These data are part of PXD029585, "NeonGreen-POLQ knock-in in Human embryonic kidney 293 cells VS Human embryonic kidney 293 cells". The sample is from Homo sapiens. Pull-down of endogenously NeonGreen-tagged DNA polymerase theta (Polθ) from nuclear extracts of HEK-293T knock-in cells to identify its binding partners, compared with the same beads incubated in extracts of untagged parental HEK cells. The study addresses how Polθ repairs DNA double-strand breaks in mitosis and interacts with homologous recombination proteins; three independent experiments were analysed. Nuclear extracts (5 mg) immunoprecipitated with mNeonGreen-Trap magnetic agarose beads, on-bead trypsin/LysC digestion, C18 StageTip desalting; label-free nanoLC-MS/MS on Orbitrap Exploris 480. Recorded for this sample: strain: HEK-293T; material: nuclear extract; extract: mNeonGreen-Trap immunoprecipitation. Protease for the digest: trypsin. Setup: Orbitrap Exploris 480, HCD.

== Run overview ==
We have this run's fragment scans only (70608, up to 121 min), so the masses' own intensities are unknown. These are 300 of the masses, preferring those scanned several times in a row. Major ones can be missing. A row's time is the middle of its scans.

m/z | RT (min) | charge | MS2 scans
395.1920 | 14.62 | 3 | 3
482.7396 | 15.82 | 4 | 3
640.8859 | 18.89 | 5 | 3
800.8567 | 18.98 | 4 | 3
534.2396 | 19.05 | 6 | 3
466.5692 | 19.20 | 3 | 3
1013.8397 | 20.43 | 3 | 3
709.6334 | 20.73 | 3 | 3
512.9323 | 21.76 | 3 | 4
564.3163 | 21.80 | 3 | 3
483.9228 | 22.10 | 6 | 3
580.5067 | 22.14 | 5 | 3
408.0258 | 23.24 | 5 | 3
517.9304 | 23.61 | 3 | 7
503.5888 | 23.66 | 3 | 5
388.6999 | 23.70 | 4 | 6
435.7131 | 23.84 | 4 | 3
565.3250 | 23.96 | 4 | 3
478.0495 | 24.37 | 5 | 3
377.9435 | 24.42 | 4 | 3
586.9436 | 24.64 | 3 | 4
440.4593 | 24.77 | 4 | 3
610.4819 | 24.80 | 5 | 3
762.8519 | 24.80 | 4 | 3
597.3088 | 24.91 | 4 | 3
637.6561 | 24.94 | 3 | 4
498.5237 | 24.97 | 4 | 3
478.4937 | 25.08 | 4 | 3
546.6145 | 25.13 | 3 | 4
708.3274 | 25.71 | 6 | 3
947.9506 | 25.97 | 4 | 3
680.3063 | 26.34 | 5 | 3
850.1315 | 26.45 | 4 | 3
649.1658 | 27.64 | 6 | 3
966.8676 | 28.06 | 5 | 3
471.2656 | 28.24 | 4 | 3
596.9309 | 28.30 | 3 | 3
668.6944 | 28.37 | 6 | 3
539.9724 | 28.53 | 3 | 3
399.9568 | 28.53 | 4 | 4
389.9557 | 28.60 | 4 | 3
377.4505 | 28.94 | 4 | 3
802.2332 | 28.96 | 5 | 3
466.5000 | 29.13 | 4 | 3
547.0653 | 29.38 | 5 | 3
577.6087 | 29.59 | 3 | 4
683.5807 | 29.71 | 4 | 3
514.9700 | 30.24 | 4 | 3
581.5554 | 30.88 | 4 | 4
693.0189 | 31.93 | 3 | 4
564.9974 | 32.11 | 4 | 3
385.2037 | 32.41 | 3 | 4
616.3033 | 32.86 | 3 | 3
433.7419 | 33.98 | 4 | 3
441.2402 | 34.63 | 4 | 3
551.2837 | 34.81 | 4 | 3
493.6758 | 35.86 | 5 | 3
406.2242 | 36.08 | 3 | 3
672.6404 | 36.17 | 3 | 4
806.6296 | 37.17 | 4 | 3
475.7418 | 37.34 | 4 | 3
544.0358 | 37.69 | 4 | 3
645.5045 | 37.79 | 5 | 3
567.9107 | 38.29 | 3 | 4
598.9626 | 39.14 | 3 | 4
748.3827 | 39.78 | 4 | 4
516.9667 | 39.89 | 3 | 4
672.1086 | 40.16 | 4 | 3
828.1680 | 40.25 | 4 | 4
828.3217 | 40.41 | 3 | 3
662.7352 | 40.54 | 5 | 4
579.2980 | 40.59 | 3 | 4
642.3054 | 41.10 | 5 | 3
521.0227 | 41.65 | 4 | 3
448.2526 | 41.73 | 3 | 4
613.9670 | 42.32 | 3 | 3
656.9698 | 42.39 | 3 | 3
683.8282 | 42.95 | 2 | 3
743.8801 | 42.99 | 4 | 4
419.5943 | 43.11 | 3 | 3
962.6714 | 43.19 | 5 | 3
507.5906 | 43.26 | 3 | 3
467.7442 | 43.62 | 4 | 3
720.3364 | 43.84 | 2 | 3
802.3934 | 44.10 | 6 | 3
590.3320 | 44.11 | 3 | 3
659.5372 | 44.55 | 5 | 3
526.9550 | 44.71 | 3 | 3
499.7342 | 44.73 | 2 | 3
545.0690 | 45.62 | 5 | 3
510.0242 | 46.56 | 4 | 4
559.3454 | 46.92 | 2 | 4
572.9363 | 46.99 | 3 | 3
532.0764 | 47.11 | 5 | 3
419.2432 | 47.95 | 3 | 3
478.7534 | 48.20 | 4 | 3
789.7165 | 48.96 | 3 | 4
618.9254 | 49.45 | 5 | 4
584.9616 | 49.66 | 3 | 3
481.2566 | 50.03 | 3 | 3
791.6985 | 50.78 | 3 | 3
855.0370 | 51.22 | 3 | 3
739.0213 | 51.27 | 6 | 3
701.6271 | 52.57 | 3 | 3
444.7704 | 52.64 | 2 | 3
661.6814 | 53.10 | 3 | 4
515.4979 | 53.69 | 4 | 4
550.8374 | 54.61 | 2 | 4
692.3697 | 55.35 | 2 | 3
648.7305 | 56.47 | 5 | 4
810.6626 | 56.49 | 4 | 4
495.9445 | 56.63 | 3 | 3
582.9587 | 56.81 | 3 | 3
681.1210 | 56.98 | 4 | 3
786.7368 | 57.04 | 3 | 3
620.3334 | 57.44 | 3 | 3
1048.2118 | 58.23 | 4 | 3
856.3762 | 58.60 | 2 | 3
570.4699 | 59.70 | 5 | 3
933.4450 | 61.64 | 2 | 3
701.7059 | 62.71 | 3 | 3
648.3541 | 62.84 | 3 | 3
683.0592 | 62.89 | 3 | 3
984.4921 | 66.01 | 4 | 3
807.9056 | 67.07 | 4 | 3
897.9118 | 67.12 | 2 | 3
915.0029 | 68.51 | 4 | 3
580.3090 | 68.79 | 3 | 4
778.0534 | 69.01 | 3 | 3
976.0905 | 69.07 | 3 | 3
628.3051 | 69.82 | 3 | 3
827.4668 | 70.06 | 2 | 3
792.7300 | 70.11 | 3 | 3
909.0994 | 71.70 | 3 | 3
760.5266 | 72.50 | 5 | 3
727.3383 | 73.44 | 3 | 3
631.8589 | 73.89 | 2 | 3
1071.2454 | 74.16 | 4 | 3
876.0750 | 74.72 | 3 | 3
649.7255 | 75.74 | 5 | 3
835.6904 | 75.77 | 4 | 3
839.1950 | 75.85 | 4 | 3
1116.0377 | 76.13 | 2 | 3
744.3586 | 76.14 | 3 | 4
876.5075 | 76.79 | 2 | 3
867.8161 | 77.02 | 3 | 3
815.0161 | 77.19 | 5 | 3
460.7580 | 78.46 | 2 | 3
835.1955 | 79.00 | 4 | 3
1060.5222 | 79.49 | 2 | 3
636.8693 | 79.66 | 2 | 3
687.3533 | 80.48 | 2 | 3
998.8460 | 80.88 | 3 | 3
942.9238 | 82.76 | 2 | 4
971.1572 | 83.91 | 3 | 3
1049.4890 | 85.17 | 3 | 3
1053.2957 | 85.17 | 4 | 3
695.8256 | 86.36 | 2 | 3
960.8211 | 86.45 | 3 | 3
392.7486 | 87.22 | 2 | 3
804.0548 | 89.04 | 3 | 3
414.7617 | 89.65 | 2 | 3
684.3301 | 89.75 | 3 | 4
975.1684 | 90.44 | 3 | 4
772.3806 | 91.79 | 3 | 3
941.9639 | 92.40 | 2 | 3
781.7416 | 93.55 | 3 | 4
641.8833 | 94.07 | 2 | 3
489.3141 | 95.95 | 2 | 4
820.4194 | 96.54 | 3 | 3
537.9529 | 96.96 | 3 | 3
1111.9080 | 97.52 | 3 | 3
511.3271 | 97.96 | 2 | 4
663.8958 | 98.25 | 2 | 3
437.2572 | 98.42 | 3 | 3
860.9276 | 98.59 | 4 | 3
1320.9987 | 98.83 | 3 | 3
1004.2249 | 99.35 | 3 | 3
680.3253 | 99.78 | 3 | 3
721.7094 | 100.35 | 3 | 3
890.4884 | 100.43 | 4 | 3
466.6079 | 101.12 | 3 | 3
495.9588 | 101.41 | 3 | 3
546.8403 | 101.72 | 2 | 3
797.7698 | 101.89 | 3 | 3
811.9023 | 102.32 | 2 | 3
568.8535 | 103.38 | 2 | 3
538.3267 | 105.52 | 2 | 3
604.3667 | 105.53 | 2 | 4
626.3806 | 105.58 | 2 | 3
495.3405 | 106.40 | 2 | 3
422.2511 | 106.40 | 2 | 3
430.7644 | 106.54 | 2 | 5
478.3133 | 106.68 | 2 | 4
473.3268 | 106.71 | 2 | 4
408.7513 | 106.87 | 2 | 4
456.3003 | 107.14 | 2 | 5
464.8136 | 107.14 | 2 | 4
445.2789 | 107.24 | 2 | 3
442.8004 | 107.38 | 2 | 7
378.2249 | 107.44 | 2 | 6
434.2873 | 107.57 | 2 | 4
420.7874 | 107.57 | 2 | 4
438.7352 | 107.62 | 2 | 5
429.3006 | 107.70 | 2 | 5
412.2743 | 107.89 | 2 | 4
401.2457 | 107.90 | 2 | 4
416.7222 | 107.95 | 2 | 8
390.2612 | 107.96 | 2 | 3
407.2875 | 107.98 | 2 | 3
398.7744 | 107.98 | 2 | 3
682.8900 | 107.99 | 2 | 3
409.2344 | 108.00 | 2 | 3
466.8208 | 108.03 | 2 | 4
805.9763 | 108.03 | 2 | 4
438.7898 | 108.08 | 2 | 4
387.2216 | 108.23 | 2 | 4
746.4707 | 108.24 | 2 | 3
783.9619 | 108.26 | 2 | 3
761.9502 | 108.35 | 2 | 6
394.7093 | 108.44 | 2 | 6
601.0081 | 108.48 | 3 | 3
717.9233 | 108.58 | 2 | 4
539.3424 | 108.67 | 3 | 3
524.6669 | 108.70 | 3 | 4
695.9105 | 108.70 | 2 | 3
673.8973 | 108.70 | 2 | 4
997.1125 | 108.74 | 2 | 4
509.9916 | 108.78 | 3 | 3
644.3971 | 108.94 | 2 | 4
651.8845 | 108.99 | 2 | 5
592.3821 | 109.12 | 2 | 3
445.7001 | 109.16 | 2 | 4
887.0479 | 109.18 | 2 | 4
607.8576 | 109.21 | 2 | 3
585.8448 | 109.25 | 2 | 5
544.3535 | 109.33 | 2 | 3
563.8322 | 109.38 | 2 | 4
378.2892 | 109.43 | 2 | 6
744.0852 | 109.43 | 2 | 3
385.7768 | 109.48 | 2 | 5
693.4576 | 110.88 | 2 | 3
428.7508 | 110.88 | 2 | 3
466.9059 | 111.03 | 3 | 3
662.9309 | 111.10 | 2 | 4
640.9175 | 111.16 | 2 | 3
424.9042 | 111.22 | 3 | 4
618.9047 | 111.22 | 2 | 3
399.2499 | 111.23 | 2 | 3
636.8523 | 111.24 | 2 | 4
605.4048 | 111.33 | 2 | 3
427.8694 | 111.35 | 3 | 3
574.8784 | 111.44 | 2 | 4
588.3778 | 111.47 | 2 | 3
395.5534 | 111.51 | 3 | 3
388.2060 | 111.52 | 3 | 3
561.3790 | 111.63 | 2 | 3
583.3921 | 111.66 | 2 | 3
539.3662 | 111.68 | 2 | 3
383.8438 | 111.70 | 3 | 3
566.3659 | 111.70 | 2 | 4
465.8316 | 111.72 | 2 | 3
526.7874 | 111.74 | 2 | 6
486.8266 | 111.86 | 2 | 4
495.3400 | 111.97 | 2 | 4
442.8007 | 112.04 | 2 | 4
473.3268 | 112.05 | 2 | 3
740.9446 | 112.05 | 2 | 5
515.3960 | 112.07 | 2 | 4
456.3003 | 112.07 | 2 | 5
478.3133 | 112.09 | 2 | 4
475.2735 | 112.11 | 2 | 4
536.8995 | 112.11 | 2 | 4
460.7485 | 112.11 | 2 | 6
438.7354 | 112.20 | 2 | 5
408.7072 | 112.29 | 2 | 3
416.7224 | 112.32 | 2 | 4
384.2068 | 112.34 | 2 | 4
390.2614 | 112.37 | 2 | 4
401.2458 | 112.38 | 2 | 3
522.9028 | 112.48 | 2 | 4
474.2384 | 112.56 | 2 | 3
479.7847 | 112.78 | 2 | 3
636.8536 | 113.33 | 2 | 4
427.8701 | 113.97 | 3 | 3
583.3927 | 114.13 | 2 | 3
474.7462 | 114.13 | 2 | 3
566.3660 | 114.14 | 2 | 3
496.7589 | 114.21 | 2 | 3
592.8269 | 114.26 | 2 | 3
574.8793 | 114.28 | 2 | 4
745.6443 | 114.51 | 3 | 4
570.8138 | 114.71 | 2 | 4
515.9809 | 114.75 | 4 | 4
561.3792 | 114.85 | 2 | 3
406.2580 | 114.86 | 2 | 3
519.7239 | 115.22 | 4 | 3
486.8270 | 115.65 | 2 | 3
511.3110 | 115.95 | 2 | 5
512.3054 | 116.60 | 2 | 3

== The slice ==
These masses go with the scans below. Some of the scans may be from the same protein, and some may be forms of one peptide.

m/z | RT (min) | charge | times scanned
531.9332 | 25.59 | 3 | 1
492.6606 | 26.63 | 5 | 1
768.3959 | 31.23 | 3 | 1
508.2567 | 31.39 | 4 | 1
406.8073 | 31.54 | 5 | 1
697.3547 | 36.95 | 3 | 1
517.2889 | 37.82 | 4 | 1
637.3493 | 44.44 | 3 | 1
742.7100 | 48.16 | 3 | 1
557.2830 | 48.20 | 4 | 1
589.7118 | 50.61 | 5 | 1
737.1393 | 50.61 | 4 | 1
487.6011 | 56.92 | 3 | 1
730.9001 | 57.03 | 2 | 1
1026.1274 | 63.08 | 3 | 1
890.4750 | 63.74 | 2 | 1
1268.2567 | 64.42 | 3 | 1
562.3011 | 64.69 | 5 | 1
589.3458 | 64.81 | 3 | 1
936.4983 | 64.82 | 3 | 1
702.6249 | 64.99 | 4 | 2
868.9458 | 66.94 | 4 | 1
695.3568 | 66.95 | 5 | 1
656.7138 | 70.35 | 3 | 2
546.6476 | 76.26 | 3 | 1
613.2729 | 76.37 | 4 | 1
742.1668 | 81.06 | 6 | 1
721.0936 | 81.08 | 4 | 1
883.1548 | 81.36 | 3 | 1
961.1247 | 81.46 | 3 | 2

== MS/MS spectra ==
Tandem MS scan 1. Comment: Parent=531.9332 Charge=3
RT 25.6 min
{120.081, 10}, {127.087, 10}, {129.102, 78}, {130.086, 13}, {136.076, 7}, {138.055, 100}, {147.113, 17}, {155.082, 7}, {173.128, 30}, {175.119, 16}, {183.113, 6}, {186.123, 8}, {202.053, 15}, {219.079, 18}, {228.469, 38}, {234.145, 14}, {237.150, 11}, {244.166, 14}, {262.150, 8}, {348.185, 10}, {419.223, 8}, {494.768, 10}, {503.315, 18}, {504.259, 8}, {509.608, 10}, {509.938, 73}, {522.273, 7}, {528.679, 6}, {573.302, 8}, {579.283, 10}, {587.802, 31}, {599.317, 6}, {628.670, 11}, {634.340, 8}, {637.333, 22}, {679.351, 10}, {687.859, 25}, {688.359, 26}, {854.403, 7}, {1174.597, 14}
Ion assignments:
- y1-H2O, 129.10
- y1-NH3, 130.09
- immonium Y, 136.08
- y1, 147.11
- b2-CH4SO, 155.08
- b2, 219.08
- y2, 234.15
- y3, 348.19
- y4, 419.22
- y8^2, 494.77
- y10^2, 587.80
- y11^2, 637.33
- y12-NH3^2, 679.35
- y12^2, 687.86
- y12^2 iso1, 688.36
- y10, 1174.60
Candidate: AM[+15.9949]TVGEYRHLANSK with an M+1 precursor
Assignment confidence: confident, 99%
Other contenders: none

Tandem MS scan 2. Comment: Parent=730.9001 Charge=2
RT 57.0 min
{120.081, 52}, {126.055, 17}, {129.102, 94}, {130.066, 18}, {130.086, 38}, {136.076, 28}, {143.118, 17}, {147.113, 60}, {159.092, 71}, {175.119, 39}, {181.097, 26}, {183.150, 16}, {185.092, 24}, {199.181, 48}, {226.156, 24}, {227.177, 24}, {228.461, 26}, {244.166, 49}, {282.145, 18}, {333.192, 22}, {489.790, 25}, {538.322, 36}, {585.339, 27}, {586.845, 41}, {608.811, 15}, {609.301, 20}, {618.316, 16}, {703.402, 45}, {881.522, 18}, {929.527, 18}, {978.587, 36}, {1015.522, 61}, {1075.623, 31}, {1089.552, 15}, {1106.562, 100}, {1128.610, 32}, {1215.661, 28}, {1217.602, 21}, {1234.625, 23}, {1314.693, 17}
Ion assignments:
- y1-H2O, 129.10
- y1-NH3, 130.09
- immonium Y, 136.08
- y1, 147.11
- immonium W, 159.09
- a2, 199.18
- b2, 227.18
- y2, 333.19
- y9-H2O^2, 608.81
- y9-NH3^2, 609.30
- b8, 1015.52
- y8-NH3, 1089.55
- y8, 1106.56
- b9, 1128.61
- y9-NH3, 1217.60
- y9, 1234.63
- b10, 1314.69
Candidate: ILQPERYDLWK
Assignment confidence: confident, 99%
Other contenders: none

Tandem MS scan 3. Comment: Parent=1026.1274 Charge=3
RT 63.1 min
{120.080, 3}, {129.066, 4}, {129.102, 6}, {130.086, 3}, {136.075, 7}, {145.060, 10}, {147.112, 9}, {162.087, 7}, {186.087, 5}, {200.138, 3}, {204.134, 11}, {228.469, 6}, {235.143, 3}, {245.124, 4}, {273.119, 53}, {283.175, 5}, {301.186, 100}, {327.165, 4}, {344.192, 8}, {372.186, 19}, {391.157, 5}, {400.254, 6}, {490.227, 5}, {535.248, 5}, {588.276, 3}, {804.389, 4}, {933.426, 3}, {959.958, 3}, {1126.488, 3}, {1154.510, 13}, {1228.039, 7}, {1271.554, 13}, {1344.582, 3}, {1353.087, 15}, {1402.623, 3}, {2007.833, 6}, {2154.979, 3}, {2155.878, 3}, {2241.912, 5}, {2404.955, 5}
Ion assignments:
- immonium F, 120.08
- internal-GA, 129.07
- y1-H2O, 129.10
- y1-NH3, 130.09
- immonium Y, 136.08
- b2, 145.06
- y1, 147.11
- internal-GQ, 186.09
- y2, 204.13
- a3, 245.12
- b3, 273.12
- y3-H2O, 283.18
- y3, 301.19
- a4, 344.19
- b4, 372.19
- y4, 400.25
- b5, 535.25
- y8, 804.39
- y9, 933.43
- y19^2, 959.96
- y23^2, 1154.51
- y24^2, 1228.04
- y25^2, 1271.55
- y26-NH3^2, 1344.58
- y26^2, 1353.09
- y27^2, 1402.62
Candidate: SGQVYSFGCNDEGALGRDTSVEGSEMVPGK
Assignment confidence: probable, 90%
Other contenders: none

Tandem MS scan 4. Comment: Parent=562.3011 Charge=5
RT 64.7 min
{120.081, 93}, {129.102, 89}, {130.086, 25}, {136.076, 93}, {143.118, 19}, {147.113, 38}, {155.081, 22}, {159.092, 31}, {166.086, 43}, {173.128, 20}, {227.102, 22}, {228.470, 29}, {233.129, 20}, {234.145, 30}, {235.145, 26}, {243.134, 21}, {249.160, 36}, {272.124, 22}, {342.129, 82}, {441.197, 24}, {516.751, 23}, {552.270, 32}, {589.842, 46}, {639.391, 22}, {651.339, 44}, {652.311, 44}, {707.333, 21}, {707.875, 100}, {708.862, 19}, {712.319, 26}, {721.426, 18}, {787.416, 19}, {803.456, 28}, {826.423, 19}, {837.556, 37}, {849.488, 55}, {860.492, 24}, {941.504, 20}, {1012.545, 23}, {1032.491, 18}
Ion assignments:
- b2^2, 129.10
- y1-NH3, 130.09
- y1, 147.11
- y2, 234.15
- internal-AEA, 272.12
- internal-PED, 342.13
- internal-PEDV, 441.20
- y10^2, 516.75
- y11^2, 552.27
- b11^2, 589.84
- y13^2, 652.31
- y14-H2O^2, 707.33
- y7, 787.42
- b8, 837.56
- y10, 1032.49
Candidate: KKPALVSIPEDVVQAEAGGMHTVCLSK
Assignment confidence: probable, 90%
Other contenders: none

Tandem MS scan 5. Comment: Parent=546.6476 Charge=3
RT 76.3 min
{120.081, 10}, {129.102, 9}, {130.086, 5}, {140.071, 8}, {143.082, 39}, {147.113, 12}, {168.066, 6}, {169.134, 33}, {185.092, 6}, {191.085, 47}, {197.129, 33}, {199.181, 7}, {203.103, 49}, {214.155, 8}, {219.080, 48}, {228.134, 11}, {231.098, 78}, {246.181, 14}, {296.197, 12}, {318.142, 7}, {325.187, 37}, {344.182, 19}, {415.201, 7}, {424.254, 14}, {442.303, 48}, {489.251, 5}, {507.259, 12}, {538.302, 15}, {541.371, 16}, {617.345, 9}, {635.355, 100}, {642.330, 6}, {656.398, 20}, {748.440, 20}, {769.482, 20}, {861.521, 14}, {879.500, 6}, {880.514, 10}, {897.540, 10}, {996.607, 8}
Ion assignments:
- y1-H2O, 129.10
- y1-NH3, 130.09
- y1, 147.11
- a2, 191.09
- b2, 219.08
- y2, 246.18
- internal-VPV, 296.20
- internal-PVQ, 325.19
- b4, 415.20
- internal-VPVQ, 424.25
- y4, 442.30
- y5, 541.37
- b6, 642.33
- y6, 656.40
- y7, 769.48
- y8-NH3, 880.51
- y8, 897.54
- y9, 996.61
Candidate: SMVPVQVQLDVPVVK
Assignment confidence: confident, 99%
Other contenders: none

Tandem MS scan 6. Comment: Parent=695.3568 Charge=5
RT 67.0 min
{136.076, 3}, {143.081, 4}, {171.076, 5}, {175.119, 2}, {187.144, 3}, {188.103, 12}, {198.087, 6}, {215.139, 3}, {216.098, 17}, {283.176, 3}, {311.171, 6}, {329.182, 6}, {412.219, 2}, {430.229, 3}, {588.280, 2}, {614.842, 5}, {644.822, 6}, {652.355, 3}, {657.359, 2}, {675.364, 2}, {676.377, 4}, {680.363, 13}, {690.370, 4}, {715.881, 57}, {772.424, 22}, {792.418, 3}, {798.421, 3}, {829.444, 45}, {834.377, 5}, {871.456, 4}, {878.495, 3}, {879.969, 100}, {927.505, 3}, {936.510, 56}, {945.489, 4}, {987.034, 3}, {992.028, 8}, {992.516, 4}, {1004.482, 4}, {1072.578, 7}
Ion assignments:
- y1, 175.12
- b11^2, 588.28
- b12^2, 644.82
- b15-H2O^2, 792.42
- y7, 834.38
- y9, 1004.48
Candidate: VSHRSHSTEPGLVLTLGQGDVGQLGLGENVMER
Assignment confidence: possible, 60%
Other contenders: other (possible, 40%)

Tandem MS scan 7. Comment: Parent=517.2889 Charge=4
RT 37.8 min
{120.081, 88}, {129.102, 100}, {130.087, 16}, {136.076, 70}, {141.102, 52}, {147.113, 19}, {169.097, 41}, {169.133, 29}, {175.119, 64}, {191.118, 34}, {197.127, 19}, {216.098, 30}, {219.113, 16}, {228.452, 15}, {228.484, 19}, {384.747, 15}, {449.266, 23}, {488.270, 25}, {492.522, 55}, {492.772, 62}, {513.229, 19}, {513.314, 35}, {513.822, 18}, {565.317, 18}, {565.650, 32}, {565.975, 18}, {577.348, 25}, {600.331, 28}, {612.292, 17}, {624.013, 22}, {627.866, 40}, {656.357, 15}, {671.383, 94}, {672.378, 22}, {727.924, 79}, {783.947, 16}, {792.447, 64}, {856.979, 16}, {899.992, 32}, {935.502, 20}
Ion assignments:
- internal-PA-CO, 141.10
- internal-PA, 169.10
- a2, 169.13
- y1, 175.12
- b2, 197.13
- internal-SQ, 216.10
- y6^2, 384.75
- y7^2, 449.27
- y17^4, 492.52
- y17^4 iso1, 492.77
- internal-PASQE, 513.23
- y8^2, 513.31
- y9^2, 577.35
- y15^3, 600.33
- b6, 612.29
- y16^3, 624.01
- y10^2, 627.87
- y17^3, 656.36
- y11^2, 671.38
- y12^2, 727.92
- y13^2, 792.45
- y15^2, 899.99
- y16^2, 935.50
Candidate: VPASQELSTQKEVQLPRR
Assignment confidence: confident, 99%
Other contenders: none

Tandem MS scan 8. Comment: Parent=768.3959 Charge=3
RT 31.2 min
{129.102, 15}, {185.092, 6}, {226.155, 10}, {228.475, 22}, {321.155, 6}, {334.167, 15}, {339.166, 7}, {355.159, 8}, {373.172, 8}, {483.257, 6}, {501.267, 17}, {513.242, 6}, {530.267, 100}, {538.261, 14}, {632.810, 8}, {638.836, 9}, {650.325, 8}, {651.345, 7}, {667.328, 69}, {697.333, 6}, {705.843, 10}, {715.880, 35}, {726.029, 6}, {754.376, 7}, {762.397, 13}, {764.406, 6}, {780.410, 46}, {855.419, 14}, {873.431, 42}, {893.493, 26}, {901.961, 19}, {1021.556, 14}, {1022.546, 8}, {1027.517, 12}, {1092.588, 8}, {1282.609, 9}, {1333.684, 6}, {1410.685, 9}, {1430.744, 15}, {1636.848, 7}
Ion assignments:
- internal-PS, 185.09
- b2, 226.16
- y6^2, 334.17
- internal-PGPS, 339.17
- internal-PSST, 373.17
- b5-H2O, 483.26
- b5, 501.27
- y5-NH3, 513.24
- y5, 530.27
- internal-PGPSAQ, 538.26
- b14-H2O^2, 632.81
- y12^2, 638.84
- y6, 667.33
- b15-NH3^2, 697.33
- b15^2, 705.84
- y14^2, 715.88
- b8-H2O, 754.38
- b16^2, 762.40
- y7, 780.41
- b9-H2O, 855.42
- b9, 873.43
- y8, 893.49
- y18^2, 901.96
- y9, 1021.56
- y10, 1092.59
- y13, 1333.68
- b15, 1410.69
- y14, 1430.74
- b17, 1636.85
Candidate: KPSSTPSSTPGPSAQIIHPSNGR
Assignment confidence: confident, 99%
Other contenders: none

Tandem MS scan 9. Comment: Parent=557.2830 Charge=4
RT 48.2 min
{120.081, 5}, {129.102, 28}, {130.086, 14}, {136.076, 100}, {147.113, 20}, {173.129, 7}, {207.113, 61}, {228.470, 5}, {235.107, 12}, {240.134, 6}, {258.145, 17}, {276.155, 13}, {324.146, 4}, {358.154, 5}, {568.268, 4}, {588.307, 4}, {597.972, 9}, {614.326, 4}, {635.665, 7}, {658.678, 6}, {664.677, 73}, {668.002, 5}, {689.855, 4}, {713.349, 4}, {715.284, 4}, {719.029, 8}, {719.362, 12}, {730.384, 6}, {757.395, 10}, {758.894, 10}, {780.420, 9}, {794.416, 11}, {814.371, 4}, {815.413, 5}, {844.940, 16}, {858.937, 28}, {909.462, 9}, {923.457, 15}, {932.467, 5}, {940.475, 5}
Ion assignments:
- y1-H2O, 129.10
- y1-NH3, 130.09
- immonium Y, 136.08
- y1, 147.11
- a2, 207.11
- b2, 235.11
- y2-H2O, 258.15
- y2, 276.16
- y17^3, 597.97
- y18^3, 635.67
- y19^3, 664.68
- y13^2, 689.86
- y20^3, 719.03
- y20^3 iso1, 719.36
- y16-H2O^2, 858.94
Candidate: AYSLGRAEYGRLGLGEGAEEK
Assignment confidence: probable, 90%
Other contenders: none

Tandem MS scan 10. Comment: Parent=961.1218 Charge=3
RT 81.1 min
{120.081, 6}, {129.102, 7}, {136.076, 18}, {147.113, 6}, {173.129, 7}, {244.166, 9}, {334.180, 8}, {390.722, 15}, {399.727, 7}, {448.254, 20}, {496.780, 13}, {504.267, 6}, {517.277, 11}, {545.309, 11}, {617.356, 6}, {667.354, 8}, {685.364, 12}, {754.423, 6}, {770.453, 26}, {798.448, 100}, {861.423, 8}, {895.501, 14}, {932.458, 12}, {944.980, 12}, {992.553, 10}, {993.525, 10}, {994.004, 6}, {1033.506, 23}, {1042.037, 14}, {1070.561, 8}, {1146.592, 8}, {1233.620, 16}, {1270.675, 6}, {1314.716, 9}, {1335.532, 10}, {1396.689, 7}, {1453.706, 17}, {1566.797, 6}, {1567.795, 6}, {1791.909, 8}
Ion assignments:
- immonium F, 120.08
- y1-H2O, 129.10
- immonium Y, 136.08
- y1, 147.11
- y2, 244.17
- y9, 1070.56
- y11, 1270.68
- b11, 1335.53
Candidate: TTFAWHTEDMDLYSINYLHLGEPK
Assignment confidence: possible, 60%
Other contenders: other (possible, 40%)

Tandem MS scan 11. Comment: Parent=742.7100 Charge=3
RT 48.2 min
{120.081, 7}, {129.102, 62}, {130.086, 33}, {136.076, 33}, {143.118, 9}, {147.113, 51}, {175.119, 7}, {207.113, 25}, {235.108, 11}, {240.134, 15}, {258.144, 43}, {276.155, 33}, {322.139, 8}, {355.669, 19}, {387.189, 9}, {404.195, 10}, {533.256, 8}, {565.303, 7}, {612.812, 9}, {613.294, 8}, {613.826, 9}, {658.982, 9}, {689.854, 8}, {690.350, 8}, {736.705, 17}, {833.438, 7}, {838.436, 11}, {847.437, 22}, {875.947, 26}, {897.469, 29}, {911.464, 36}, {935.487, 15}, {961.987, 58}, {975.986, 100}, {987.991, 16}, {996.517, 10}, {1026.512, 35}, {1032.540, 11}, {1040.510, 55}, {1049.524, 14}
Same neutral mass as scan 9, at another charge and at about the same time. Recurring here: that scan's b2, y1, y2 and y13^2.
Ion assignments:
- y1-H2O, 129.10
- y1-NH3, 130.09
- immonium Y, 136.08
- y1, 147.11
- a2, 207.11
- b2, 235.11
- y2-H2O, 258.14
- y2, 276.16
- b3, 322.14
- y3-H2O, 387.19
- y5, 533.26
- b11^2, 612.81
- y13^2, 689.85
- y13^2 iso1, 690.35
- parent-H2O^3, 736.71
- b16-H2O^2, 838.44
- b16^2, 847.44
- b17^2, 875.95
- b18^2, 911.46
- b19^2, 975.99
- y19-NH3^2, 987.99
- y19^2, 996.52
- b20^2, 1040.51
Candidate: AYSLGRAEYGRLGLGEGAEEK
Assignment confidence: probable, 90%
Other contenders: none

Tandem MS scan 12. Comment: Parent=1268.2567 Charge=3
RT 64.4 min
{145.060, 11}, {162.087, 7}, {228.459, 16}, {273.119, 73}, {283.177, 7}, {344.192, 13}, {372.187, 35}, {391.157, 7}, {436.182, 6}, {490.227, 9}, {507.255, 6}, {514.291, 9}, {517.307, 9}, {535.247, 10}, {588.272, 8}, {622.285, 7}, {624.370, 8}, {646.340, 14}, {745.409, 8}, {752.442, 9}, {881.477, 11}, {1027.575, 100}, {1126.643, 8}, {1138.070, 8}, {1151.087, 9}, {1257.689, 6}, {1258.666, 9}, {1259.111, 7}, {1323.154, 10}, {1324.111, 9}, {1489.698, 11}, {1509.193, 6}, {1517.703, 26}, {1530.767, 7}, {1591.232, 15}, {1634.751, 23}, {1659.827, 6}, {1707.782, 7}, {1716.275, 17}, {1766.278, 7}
Relative to scan 3, the neutral mass is about 726.39 Da heavier. Recurring here: that scan's b2, b3, b4 and b5. Shifted by that mass, divided by the ion's charge: that scan's y3 to 1027.58 (y9 here), y4 to 1126.64 (y10 here), y8 to 1530.77 (y14 here), y9 to 1659.83 (y15 here), y19^2 to 1323.15 (y25^2 here).
Ion assignments:
- b2, 145.06
- b3, 273.12
- internal-PGK, 283.18
- a4, 344.19
- b4, 372.19
- a5, 507.26
- y9^2, 514.29
- b5, 535.25
- b6, 622.29
- internal-PGKVEL, 624.37
- y5, 646.34
- y6, 745.41
- y9, 1027.58
- y10, 1126.64
- y21^2, 1138.07
- y11, 1257.69
- y25^2, 1323.15
- y29-NH3^2, 1509.19
- y29^2, 1517.70
- y14, 1530.77
- y30^2, 1591.23
- y31^2, 1634.75
- y15, 1659.83
- y32-NH3^2, 1707.78
- y32^2, 1716.28
Candidate: SGQVYSFGCNDEGALGRDTSVEGSEMVPGKVELQEK
Assignment confidence: probable, 90%
Other contenders: none

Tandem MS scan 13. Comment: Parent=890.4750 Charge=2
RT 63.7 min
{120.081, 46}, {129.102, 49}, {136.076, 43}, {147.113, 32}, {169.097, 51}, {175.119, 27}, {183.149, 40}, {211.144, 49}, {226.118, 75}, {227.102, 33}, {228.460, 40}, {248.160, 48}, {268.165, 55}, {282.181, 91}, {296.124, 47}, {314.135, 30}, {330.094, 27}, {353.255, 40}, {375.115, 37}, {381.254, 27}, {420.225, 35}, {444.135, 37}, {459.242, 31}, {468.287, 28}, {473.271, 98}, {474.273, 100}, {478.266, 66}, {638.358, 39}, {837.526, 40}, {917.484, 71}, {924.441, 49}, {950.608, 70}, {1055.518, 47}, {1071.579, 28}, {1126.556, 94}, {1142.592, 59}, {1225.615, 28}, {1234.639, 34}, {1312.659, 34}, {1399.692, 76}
Ion assignments:
- y1-H2O, 129.10
- immonium Y, 136.08
- y1, 147.11
- a2, 183.15
- b2, 211.14
- y2, 248.16
- internal-PAV, 268.17
- b3, 282.18
- a4, 353.26
- b4, 381.25
- b5, 468.29
- y6, 638.36
- y11, 1055.52
- y12, 1126.56
- b13, 1142.59
- y13, 1225.62
- y14, 1312.66
- y15, 1399.69
Candidate: LPAVSSVACGASVGYAVTK
Assignment confidence: probable, 90%
Other contenders: none

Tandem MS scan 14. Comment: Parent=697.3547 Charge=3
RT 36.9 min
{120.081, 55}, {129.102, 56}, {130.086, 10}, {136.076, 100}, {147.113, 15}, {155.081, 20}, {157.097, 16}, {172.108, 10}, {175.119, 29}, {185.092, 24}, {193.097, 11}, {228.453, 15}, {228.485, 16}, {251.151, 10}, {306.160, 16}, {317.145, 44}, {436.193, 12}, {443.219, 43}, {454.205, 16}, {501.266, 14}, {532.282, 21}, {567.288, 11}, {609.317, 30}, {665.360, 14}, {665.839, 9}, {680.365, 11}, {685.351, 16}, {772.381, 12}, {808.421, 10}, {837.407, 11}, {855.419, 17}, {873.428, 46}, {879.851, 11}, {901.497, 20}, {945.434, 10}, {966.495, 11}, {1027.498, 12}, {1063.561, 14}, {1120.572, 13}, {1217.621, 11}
Against scan 8, this peptide measures about 213.12 Da lighter. Recurring here: that scan's b5 and b9. Moved by the same mass: that scan's y5 to 317.15 (y3 here), y6 to 454.21 (y4 here), y7 to 567.29 (y5 here), y8 to 680.37 (y6 here), y9 to 808.42 (y7 here).
Ion assignments:
- internal-PG, 155.08
- b3^2, 157.10
- internal-PS, 185.09
- internal-IH, 251.15
- y3, 317.15
- y4-H2O, 436.19
- y4, 454.21
- b5, 501.27
- y10^2, 532.28
- y5, 567.29
- y12^2, 609.32
- y6, 680.37
- b7, 685.35
- b8, 772.38
- y7, 808.42
- y17-NH3^2, 837.41
- b9-H2O, 855.42
- b9, 873.43
- y9, 966.50
- b11, 1027.50
- y10, 1063.56
- y11, 1120.57
- y12, 1217.62
Candidate: KPSSTPSSTPGPSAQIIHPSN
Assignment confidence: confident, 99%
Other contenders: none

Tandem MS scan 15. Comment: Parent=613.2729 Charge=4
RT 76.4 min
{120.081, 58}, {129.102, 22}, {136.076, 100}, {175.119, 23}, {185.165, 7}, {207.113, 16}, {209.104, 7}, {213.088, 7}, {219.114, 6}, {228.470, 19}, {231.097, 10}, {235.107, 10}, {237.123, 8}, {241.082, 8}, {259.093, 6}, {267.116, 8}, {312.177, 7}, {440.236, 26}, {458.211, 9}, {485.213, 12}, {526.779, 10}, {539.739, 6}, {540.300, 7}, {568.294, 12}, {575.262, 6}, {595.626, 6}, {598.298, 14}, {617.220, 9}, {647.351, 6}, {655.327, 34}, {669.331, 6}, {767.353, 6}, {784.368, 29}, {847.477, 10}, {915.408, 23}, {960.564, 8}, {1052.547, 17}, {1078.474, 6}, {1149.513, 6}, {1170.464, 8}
Ion assignments:
- immonium F, 120.08
- immonium Y, 136.08
- y1, 175.12
- internal-AY-CO, 207.11
- internal-AH, 209.10
- y6^3, 219.11
- a2, 231.10
- internal-AY, 235.11
- b2-H2O, 241.08
- b2, 259.09
- y2, 312.18
- y4, 440.24
- y8^2, 458.21
- y9^2, 539.74
- y5, 568.29
- y10^2, 575.26
- b5-H2O, 617.22
- y6, 655.33
- y7, 784.37
- y8, 915.41
- y9, 1078.47
- y10, 1149.51
- b9-H2O, 1170.46
Candidate: EEFNDFDKYIAYMESQGAHR
Assignment confidence: confident, 99%
Other contenders: none

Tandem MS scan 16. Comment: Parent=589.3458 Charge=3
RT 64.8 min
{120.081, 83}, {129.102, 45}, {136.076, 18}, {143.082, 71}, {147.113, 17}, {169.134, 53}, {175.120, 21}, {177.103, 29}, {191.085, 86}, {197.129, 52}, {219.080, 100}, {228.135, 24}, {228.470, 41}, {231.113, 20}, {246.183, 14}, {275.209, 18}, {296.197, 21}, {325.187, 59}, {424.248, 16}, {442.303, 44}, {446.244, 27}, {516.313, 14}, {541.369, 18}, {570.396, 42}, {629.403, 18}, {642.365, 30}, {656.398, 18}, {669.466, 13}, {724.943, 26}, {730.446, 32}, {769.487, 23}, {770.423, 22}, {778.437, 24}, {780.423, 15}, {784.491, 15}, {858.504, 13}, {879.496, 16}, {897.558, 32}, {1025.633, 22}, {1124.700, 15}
Relative to scan 5, this peptide measures about 128.09 Da heavier. Recurring here: scan 5's y1, y2, y4, y5, y6 and y7. Shifted by that mass: that scan's b6 to 770.42 (b7 here).
Ion assignments:
- y1-H2O, 129.10
- y1, 147.11
- y2, 246.18
- y4, 442.30
- b4, 446.24
- y5, 541.37
- b6, 642.37
- y6, 656.40
- y7, 769.49
- b7, 770.42
Candidate: KSMVPVQVQLDVPVVK
Assignment confidence: confident, 99%
Other contenders: none
Probable second peptide in the scan: GFNQTLDLIR/2 at m/z 588.82, with y1 175.12, y4 516.31, y5 629.40, y6 730.45, y7 858.50

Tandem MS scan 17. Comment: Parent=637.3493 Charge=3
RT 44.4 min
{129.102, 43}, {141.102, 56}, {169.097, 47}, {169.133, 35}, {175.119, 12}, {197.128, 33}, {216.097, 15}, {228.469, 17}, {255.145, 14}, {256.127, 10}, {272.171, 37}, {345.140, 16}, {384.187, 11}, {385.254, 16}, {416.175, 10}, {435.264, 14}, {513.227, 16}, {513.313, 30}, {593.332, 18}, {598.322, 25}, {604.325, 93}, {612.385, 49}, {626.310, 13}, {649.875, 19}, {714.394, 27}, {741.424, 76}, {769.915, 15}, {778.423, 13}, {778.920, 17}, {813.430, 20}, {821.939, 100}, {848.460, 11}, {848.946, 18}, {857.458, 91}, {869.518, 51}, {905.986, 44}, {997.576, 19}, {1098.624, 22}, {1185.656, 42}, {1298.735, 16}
Compared with scan 7, the neutral mass is about 156.10 Da lighter. Recurring here: that scan's b2 and y1. Moved by the same mass, divided by the ion's charge: scan 7's y8^2 to 435.26 (y7^2 here), y11^2 to 593.33 (y10^2 here), y12^2 to 649.88 (y11^2 here), y13^2 to 714.39 (y12^2 here), y15^2 to 821.94 (y14^2 here).
Ion assignments:
- internal-PA-CO, 141.10
- internal-PA, 169.10
- a2, 169.13
- y1, 175.12
- b2, 197.13
- internal-SQ, 216.10
- y2-NH3, 255.15
- internal-PAS, 256.13
- y2, 272.17
- internal-SQE, 345.14
- internal-PASQ, 384.19
- y3, 385.25
- internal-ASQE, 416.18
- y7^2, 435.26
- internal-PASQE, 513.23
- y4, 513.31
- y10^2, 593.33
- y16^3, 604.33
- y5, 612.39
- internal-PASQEL, 626.31
- y11^2, 649.88
- y12^2, 714.39
- y6, 741.42
- y13-NH3^2, 769.92
- y13^2, 778.42
- y13^2 iso1, 778.92
- y14-NH3^2, 813.43
- y14^2, 821.94
- y15-H2O^2, 848.46
- y15-NH3^2, 848.95
- y15^2, 857.46
- y7, 869.52
- y16^2, 905.99
- y8, 997.58
- y9, 1098.62
- y10, 1185.66
- y11, 1298.74
Candidate: VPASQELSTQKEVQLPR
Assignment confidence: confident, 99%
Other contenders: none

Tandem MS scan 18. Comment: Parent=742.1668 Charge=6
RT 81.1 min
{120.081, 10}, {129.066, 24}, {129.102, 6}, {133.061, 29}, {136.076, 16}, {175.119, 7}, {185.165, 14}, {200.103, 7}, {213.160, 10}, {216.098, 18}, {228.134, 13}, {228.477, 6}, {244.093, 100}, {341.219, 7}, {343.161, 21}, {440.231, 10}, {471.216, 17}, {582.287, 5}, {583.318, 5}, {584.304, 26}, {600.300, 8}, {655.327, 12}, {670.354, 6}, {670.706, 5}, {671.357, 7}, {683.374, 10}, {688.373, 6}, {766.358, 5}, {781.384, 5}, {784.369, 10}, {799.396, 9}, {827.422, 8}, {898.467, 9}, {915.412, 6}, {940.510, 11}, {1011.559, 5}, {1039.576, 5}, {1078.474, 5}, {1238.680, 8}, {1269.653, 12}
Ion assignments:
- immonium F, 120.08
- immonium Y, 136.08
- y1, 175.12
- y6, 655.33
- y7-H2O, 766.36
- y7, 784.37
- y8, 915.41
- y9, 1078.47
Candidate: AN[+0.9840]CAQNPNCNIMIFHPTKEEFNDFDKYIAYMESQGAHR
Assignment confidence: unlikely, 15%
Other contenders: ANCAQN[+0.9840]PNCNIMIFHPTKEEFNDFDKYIAYMESQGAHR (unlikely, 10%); ANCAQNPNCN[+0.9840]IMIFHPTKEEFNDFDKYIAYMESQGAHR (unlikely, 10%); ANCAQNPN[+0.9840]CNIMIFHPTKEEFNDFDKYIAYMESQGAHR (unlikely, 10%); other (possible, 55%)

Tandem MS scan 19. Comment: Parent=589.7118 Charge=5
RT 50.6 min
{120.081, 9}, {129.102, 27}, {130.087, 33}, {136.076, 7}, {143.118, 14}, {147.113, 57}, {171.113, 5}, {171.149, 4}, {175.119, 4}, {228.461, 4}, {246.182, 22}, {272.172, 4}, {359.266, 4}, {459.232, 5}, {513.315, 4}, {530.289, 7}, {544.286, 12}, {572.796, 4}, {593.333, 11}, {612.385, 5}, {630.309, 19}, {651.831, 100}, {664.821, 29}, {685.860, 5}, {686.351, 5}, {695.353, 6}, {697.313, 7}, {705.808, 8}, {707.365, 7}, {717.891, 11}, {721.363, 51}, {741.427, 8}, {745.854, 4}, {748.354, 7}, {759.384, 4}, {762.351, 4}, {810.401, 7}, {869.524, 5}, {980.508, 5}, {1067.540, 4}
Against scan 17, this peptide measures about 1034.50 Da heavier. Recurring here: that scan's y1, y2, y4, y5, y6, y7 and y10^2.
Ion assignments:
- a2, 143.12
- b2, 171.11
- y1, 175.12
- y2, 272.17
- y4, 513.32
- y10^2, 593.33
- y5, 612.39
- b12^2, 651.83
- b13-H2O^2, 686.35
- b13^2, 695.35
- y6, 741.43
- b14^2, 759.38
- y7, 869.52
Candidate: AVVDHMEPRVPASQELSTQKEVQLPR
Assignment confidence: probable, 90%
Other contenders: none

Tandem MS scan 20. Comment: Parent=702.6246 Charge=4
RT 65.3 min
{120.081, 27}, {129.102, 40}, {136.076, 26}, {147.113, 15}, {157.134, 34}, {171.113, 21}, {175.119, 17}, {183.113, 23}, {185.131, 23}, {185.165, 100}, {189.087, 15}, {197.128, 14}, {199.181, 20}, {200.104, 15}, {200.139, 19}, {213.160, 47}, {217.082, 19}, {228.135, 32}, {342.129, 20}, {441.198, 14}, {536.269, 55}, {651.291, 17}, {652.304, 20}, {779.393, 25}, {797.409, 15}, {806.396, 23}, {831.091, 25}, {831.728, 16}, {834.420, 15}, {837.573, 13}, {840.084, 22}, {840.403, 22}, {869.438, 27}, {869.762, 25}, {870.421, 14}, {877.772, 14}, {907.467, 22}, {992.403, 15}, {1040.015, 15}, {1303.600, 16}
The same neutral mass as scan 4, at another charge. The peaks in common include that scan's b2^2, y1 and y13^2.
Ion assignments:
- b2^2, 129.10
- y1, 147.11
- y13^2, 652.30
- y16-H2O^2, 806.40
- y13, 1303.60
Candidate: KKPALVSIPEDVVQAEAGGMHTVCLSK
Assignment confidence: possible, 60%
Other contenders: other (possible, 40%)

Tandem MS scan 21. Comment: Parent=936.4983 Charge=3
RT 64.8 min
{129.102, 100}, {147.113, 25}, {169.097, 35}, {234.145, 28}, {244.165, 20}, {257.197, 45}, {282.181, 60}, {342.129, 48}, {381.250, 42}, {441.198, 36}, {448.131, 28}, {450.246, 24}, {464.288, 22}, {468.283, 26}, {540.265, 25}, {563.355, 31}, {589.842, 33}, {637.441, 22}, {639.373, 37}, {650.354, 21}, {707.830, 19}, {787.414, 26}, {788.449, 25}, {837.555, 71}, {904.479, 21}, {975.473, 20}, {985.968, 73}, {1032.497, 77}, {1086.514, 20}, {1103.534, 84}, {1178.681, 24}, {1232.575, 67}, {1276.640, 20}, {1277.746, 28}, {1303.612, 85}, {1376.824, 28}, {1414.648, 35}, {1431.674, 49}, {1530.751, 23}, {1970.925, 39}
The same neutral mass as scan 4, at another charge and at about the same time. Recurring here: that scan's b2^2, b8, b11^2, y1, y2, y7 and y10.
Ion assignments:
- b2^2, 129.10
- y1, 147.11
- internal-PA, 169.10
- y2, 234.15
- b2, 257.20
- internal-PAL, 282.18
- internal-PED, 342.13
- internal-PALV, 381.25
- internal-PEDV, 441.20
- internal-PALVS, 468.28
- internal-PEDVV, 540.27
- b11^2, 589.84
- b6, 637.44
- b12^2, 639.37
- y6, 650.35
- y14-NH3^2, 707.83
- y7, 787.41
- b8, 837.56
- y9, 975.47
- y19^2, 985.97
- y10, 1032.50
- y11-NH3, 1086.51
- y11, 1103.53
- b11, 1178.68
- y12, 1232.58
- b12, 1277.75
- y13, 1303.61
- b13, 1376.82
- y14-NH3, 1414.65
- y14, 1431.67
- y15, 1530.75
- y19, 1970.93
Candidate: KKPALVSIPEDVVQAEAGGMHTVCLSK
Assignment confidence: confident, 99%
Other contenders: none

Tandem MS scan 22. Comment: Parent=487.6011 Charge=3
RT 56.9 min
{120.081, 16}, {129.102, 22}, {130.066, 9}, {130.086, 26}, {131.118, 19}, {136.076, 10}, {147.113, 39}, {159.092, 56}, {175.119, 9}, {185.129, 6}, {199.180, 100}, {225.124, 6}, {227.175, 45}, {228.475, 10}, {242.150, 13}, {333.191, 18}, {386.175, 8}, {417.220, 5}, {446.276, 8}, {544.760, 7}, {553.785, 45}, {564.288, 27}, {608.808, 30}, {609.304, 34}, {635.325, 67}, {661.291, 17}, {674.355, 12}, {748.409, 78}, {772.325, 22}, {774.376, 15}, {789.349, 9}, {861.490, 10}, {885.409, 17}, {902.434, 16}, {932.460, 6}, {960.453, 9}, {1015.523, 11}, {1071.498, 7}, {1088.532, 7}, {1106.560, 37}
Same neutral mass as scan 2, at another charge and at about the same time. Recurring here: scan 2's b2, b8, y1, y2 and y8.
Ion assignments:
- y1-H2O, 129.10
- y1-NH3, 130.09
- immonium Y, 136.08
- y1, 147.11
- immonium W, 159.09
- a2, 199.18
- b2, 227.18
- internal-LQ, 242.15
- y2, 333.19
- y3, 446.28
- y8^2, 553.79
- y9-H2O^2, 608.81
- y9-NH3^2, 609.30
- internal-PERYD, 661.29
- y10^2, 674.36
- internal-PERYDL, 774.38
- b8, 1015.52
- y8, 1106.56
Candidate: ILQPERYDLWK
Assignment confidence: confident, 99%
Other contenders: none

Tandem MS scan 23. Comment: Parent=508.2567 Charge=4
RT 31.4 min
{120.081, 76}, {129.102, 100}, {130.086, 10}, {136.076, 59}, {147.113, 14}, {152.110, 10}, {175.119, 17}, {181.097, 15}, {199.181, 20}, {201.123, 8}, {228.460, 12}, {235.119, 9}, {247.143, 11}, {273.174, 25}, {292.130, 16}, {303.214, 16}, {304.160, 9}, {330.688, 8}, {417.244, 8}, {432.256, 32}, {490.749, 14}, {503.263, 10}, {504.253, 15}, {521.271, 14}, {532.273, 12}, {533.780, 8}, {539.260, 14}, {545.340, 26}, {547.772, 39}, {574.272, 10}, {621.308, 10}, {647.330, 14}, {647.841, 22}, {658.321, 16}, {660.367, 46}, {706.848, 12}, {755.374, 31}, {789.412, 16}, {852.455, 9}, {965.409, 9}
Ion assignments:
- immonium F, 120.08
- y1-H2O, 129.10
- y1-NH3, 130.09
- immonium Y, 136.08
- y1, 147.11
- y2^2, 152.11
- internal-PH, 235.12
- y4^2, 273.17
- internal-YQ, 292.13
- y2, 303.21
- y5^2, 330.69
- y3, 432.26
- b8^2, 490.75
- b4-H2O, 503.26
- b4, 521.27
- b9-NH3^2, 539.26
- y4, 545.34
- b9^2, 547.77
- internal-PPHQN, 574.27
- b10^2, 621.31
- y10^2, 658.32
- y5, 660.37
- y11^2, 706.85
- y12^2, 755.37
- y6, 789.41
Candidate: KYQTPPHQNFEDLERK
Assignment confidence: confident, 99%
Other contenders: none

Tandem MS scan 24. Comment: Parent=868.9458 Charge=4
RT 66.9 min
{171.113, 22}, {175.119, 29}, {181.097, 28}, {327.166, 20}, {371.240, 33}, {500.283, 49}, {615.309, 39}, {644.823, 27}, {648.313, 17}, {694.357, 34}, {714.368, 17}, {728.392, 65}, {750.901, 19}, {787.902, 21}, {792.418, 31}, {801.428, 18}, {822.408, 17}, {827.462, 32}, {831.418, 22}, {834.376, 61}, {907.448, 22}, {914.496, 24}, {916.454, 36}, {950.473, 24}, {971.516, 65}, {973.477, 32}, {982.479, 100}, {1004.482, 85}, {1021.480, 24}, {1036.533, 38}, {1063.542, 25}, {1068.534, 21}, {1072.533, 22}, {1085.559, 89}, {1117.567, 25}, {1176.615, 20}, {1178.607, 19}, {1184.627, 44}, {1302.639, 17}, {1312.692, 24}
Ion assignments:
- y1, 175.12
- b12^2, 644.82
- y5, 648.31
- b13^2, 694.36
- b14^2, 750.90
- b15-H2O^2, 792.42
- b15^2, 801.43
- y7, 834.38
- y9, 1004.48
- b9, 1021.48
- b20^2, 1036.53
- y10, 1117.57
- b23^2, 1178.61
- y12, 1302.64
Candidate: VSHRSHSTEPGLVLTLGQGDVGQLGLGENVMER
Assignment confidence: probable, 90%
Other contenders: none

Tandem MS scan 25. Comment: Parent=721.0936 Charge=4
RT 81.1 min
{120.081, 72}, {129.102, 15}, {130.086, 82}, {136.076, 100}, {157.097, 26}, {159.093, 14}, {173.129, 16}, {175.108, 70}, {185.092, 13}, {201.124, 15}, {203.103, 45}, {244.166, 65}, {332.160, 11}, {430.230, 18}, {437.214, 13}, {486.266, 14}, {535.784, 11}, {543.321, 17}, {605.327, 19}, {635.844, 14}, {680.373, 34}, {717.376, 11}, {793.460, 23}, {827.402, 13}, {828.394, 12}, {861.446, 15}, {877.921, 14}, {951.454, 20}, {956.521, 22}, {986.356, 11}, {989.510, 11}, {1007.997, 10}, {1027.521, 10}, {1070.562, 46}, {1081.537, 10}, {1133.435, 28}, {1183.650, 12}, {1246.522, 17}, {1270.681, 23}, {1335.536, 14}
Ion assignments:
- immonium F, 120.08
- y1-H2O, 129.10
- y1-NH3, 130.09
- immonium Y, 136.08
- immonium W, 159.09
- internal-SI-CO, 173.13
- a2, 175.11
- b2-H2O, 185.09
- internal-SI, 201.12
- b2, 203.10
- y2, 244.17
- b3-H2O, 332.16
- y4, 430.23
- internal-HLGE, 437.21
- y9^2, 535.78
- y11^2, 635.84
- y6, 680.37
- y12^2, 717.38
- y7, 793.46
- y8, 956.52
- y9, 1070.56
- y10, 1183.65
- y11, 1270.68
- b11, 1335.54
Candidate: TTFAWHTEDMDLYSINYLHLGEPK
Assignment confidence: confident, 99%
Other contenders: none

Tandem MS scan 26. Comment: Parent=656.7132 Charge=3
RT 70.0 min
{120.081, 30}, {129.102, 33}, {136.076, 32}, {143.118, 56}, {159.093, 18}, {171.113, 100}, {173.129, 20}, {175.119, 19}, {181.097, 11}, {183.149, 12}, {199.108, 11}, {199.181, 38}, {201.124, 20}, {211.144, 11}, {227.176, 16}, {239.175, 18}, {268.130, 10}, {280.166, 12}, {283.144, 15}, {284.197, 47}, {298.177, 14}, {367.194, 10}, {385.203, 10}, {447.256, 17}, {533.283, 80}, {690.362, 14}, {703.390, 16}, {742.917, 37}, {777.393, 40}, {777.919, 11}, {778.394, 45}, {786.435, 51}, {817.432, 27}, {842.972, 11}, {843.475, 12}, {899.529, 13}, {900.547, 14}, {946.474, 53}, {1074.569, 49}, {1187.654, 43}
Ion assignments:
- immonium F, 120.08
- a2, 143.12
- b2, 171.11
- internal-IS-CO, 173.13
- y1, 175.12
- internal-PT-H2O, 181.10
- internal-IP-CO, 183.15
- internal-PT, 199.11
- internal-LI-CO, 199.18
- internal-IS, 201.12
- internal-IP, 211.14
- internal-LI, 227.18
- internal-ISP-H2O, 280.17
- b3, 284.20
- internal-ISP, 298.18
- y4, 533.28
- y6, 703.39
- y13^2, 742.92
- y14-NH3^2, 777.92
- y14^2, 786.44
- y7, 817.43
- y15^2, 842.97
- y15^2 iso1, 843.48
- y8, 946.47
- y9, 1074.57
- y10, 1187.65
Candidate: VALISPTVLKENGIPFNR
Assignment confidence: confident, 99%
Other contenders: none

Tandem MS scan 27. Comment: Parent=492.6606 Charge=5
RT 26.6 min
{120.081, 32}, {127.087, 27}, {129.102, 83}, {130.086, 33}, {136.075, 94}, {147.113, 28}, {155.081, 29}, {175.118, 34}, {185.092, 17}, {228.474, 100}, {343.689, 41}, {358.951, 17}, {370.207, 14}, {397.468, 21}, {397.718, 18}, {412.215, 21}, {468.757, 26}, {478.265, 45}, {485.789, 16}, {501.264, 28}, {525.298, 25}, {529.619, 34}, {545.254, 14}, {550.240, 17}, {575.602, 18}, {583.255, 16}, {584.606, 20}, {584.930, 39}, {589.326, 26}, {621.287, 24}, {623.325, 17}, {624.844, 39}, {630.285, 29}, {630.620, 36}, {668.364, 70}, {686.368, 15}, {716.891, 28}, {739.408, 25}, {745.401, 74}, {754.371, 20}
Relative to scan 8, the neutral mass is about 156.10 Da heavier. Recurring here: scan 8's b5. Shifted by that mass, divided by the ion's charge: scan 8's y5 to 686.37 (y6 here), y6^2 to 412.22 (y7^2 here), y12^2 to 716.89 (y13^2 here).
Ion assignments:
- internal-PG-CO, 127.09
- y3^3, 130.09
- internal-PG, 155.08
- y1, 175.12
- internal-PS, 185.09
- y6^2, 343.69
- y7^2, 412.22
- y8^2, 468.76
- y13^3, 478.27
- b5, 501.26
- y9^2, 525.30
- y15^3, 529.62
- y5, 589.33
- y11^2, 624.84
- y12^2, 668.36
- y6, 686.37
- y13^2, 716.89
- y14^2, 745.40
- b8-H2O, 754.37
Candidate: KPSSTPSSTPGPSAQIIHPSNGRR
Assignment confidence: confident, 99%
Other contenders: none

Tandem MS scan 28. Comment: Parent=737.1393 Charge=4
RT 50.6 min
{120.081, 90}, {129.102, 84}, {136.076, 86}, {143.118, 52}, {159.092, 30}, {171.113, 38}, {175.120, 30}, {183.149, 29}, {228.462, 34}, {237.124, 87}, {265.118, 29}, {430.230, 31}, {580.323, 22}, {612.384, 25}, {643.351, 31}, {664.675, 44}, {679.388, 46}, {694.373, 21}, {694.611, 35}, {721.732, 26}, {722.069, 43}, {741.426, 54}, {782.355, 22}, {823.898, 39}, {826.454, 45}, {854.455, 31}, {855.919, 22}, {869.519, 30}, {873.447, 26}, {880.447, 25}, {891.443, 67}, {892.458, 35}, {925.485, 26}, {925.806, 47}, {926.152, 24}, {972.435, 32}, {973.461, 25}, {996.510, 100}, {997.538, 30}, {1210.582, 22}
Ion assignments:
- a2, 143.12
- b2, 171.11
- y1, 175.12
- internal-LSTQ, 430.23
- y5, 612.38
- y19^3, 721.73
- y19^3 iso1, 722.07
- y6, 741.43
- b7, 782.36
- b15^2, 823.90
- y7, 869.52
- b16^2, 880.45
- y23^3, 892.46
- y24^3, 925.49
Candidate: AVVDHMEPRVPASQELSTQKEVQLPR with an M+1 precursor
Assignment confidence: probable, 90%
Other contenders: none

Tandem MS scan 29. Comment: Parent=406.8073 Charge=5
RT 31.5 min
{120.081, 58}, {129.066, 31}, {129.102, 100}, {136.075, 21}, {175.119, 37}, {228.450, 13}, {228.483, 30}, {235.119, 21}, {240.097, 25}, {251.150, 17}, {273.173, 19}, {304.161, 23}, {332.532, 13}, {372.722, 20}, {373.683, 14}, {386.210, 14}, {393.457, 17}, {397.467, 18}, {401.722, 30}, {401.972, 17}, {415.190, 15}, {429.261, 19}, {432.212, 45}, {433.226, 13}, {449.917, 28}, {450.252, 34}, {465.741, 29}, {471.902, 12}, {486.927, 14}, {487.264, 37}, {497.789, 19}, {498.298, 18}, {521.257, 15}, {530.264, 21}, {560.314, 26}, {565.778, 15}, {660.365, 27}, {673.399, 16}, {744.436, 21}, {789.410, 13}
Same neutral mass as scan 23, in a different charge state and at about the same time. Shared peaks include scan 23's y4^2, y5 and y6.
Ion assignments:
- immonium F, 120.08
- y1-H2O, 129.10
- immonium Y, 136.08
- y4^2, 273.17
- y6-H2O^2, 386.21
- y5, 660.37
- y6, 789.41
Candidate: KYQTPPHQNFEDLERK
Assignment confidence: possible, 60%
Other contenders: other (possible, 40%)

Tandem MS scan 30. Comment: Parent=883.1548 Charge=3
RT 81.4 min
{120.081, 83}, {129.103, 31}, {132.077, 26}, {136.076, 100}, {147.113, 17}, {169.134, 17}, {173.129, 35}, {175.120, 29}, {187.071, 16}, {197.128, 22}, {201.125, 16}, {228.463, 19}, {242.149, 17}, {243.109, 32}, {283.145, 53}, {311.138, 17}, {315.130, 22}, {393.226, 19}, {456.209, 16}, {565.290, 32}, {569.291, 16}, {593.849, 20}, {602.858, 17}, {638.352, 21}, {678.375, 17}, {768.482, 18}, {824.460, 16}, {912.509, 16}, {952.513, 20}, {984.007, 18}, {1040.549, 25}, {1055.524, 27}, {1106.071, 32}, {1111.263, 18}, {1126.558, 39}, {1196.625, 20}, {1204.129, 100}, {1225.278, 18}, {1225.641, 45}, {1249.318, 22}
Relative to scan 13, this peptide measures about 867.51 Da heavier. Recurring here: that scan's y1, y6, y11, y12 and y13.
Ion assignments:
- y1-H2O, 129.10
- immonium Y, 136.08
- y1, 147.11
- a2, 173.13
- b2, 201.13
- y6, 638.35
- y8, 824.46
- b19^2, 912.51
- y10, 952.51
- y11, 1055.52
- y12, 1126.56
- y13, 1225.64
Candidate: SIPTLISRLPAVSSVACGASVGYAVTK
Assignment confidence: probable, 90%
Other contenders: none

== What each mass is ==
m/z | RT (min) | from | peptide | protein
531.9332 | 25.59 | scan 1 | AM[+15.9949]TVGEYRHLANSK with an M+1 precursor | KDM4D
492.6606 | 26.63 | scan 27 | KPSSTPSSTPGPSAQIIHPSNGRR | KDM4D
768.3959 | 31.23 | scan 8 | KPSSTPSSTPGPSAQIIHPSNGR | KDM4D
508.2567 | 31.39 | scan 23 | KYQTPPHQNFEDLERK | KDM4D
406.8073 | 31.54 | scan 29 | KYQTPPHQNFEDLERK (uncertain) | KDM4D, if the peptide is right
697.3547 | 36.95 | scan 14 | KPSSTPSSTPGPSAQIIHPSN | KDM4D
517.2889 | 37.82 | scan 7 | VPASQELSTQKEVQLPRR | KDM4D
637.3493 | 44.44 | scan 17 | VPASQELSTQKEVQLPR | KDM4D
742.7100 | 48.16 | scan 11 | AYSLGRAEYGRLGLGEGAEEK | RCC1
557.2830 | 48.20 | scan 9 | AYSLGRAEYGRLGLGEGAEEK | RCC1
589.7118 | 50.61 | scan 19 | AVVDHMEPRVPASQELSTQKEVQLPR | KDM4D
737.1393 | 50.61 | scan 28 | AVVDHMEPRVPASQELSTQKEVQLPR with an M+1 precursor | KDM4D
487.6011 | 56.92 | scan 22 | ILQPERYDLWK | KDM4D
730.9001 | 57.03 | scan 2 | ILQPERYDLWK | KDM4D
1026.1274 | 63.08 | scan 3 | SGQVYSFGCNDEGALGRDTSVEGSEMVPGK | RCC1
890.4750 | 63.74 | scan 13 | LPAVSSVACGASVGYAVTK | RCC1
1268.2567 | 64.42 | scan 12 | SGQVYSFGCNDEGALGRDTSVEGSEMVPGKVELQEK | RCC1
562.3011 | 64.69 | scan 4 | KKPALVSIPEDVVQAEAGGMHTVCLSK | RCC1
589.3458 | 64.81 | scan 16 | KSMVPVQVQLDVPVVK | RCC1
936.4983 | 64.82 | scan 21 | KKPALVSIPEDVVQAEAGGMHTVCLSK | RCC1
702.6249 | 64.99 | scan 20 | KKPALVSIPEDVVQAEAGGMHTVCLSK (uncertain) | RCC1, if the peptide is right
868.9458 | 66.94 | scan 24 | VSHRSHSTEPGLVLTLGQGDVGQLGLGENVMER | RCC1
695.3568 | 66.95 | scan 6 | VSHRSHSTEPGLVLTLGQGDVGQLGLGENVMER (uncertain) | RCC1, if the peptide is right
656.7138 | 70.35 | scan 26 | VALISPTVLKENGIPFNR | KDM4D
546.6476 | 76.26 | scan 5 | SMVPVQVQLDVPVVK | RCC1
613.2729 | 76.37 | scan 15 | EEFNDFDKYIAYMESQGAHR | KDM4D
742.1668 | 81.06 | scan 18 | AN[+0.9840]CAQNPNCNIMIFHPTKEEFNDFDKYIAYMESQGAHR (only a guess) | KDM4D, if the peptide is right
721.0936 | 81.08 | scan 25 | TTFAWHTEDMDLYSINYLHLGEPK | KDM4D
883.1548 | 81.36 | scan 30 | SIPTLISRLPAVSSVACGASVGYAVTK | RCC1
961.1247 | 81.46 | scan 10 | TTFAWHTEDMDLYSINYLHLGEPK (uncertain) | KDM4D, if the peptide is right

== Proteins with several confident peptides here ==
- Scans 1, 2, 7, 8, 14, 15, 17, 19, 22, 23, 25, 26, 27 and 28: 12 peptides of Lysine-specific demethylase 4D (KDM4D, Q6B0I6). These scans cover residues 26-45, 95-124, 187-210, 246-263, 327-337, 343-369 and 428-451 of its 523 residues. Scans 10, 18 and 29 may belong here too.
- Scans 3, 4, 5, 9, 11, 12, 13, 16, 21, 24 and 30: 9 peptides of Regulator of chromosome condensation (RCC1, P18754). These scans cover residues 25-120, 161-176 and 315-362 of its 421 residues. Scans 6 and 20 may belong here too.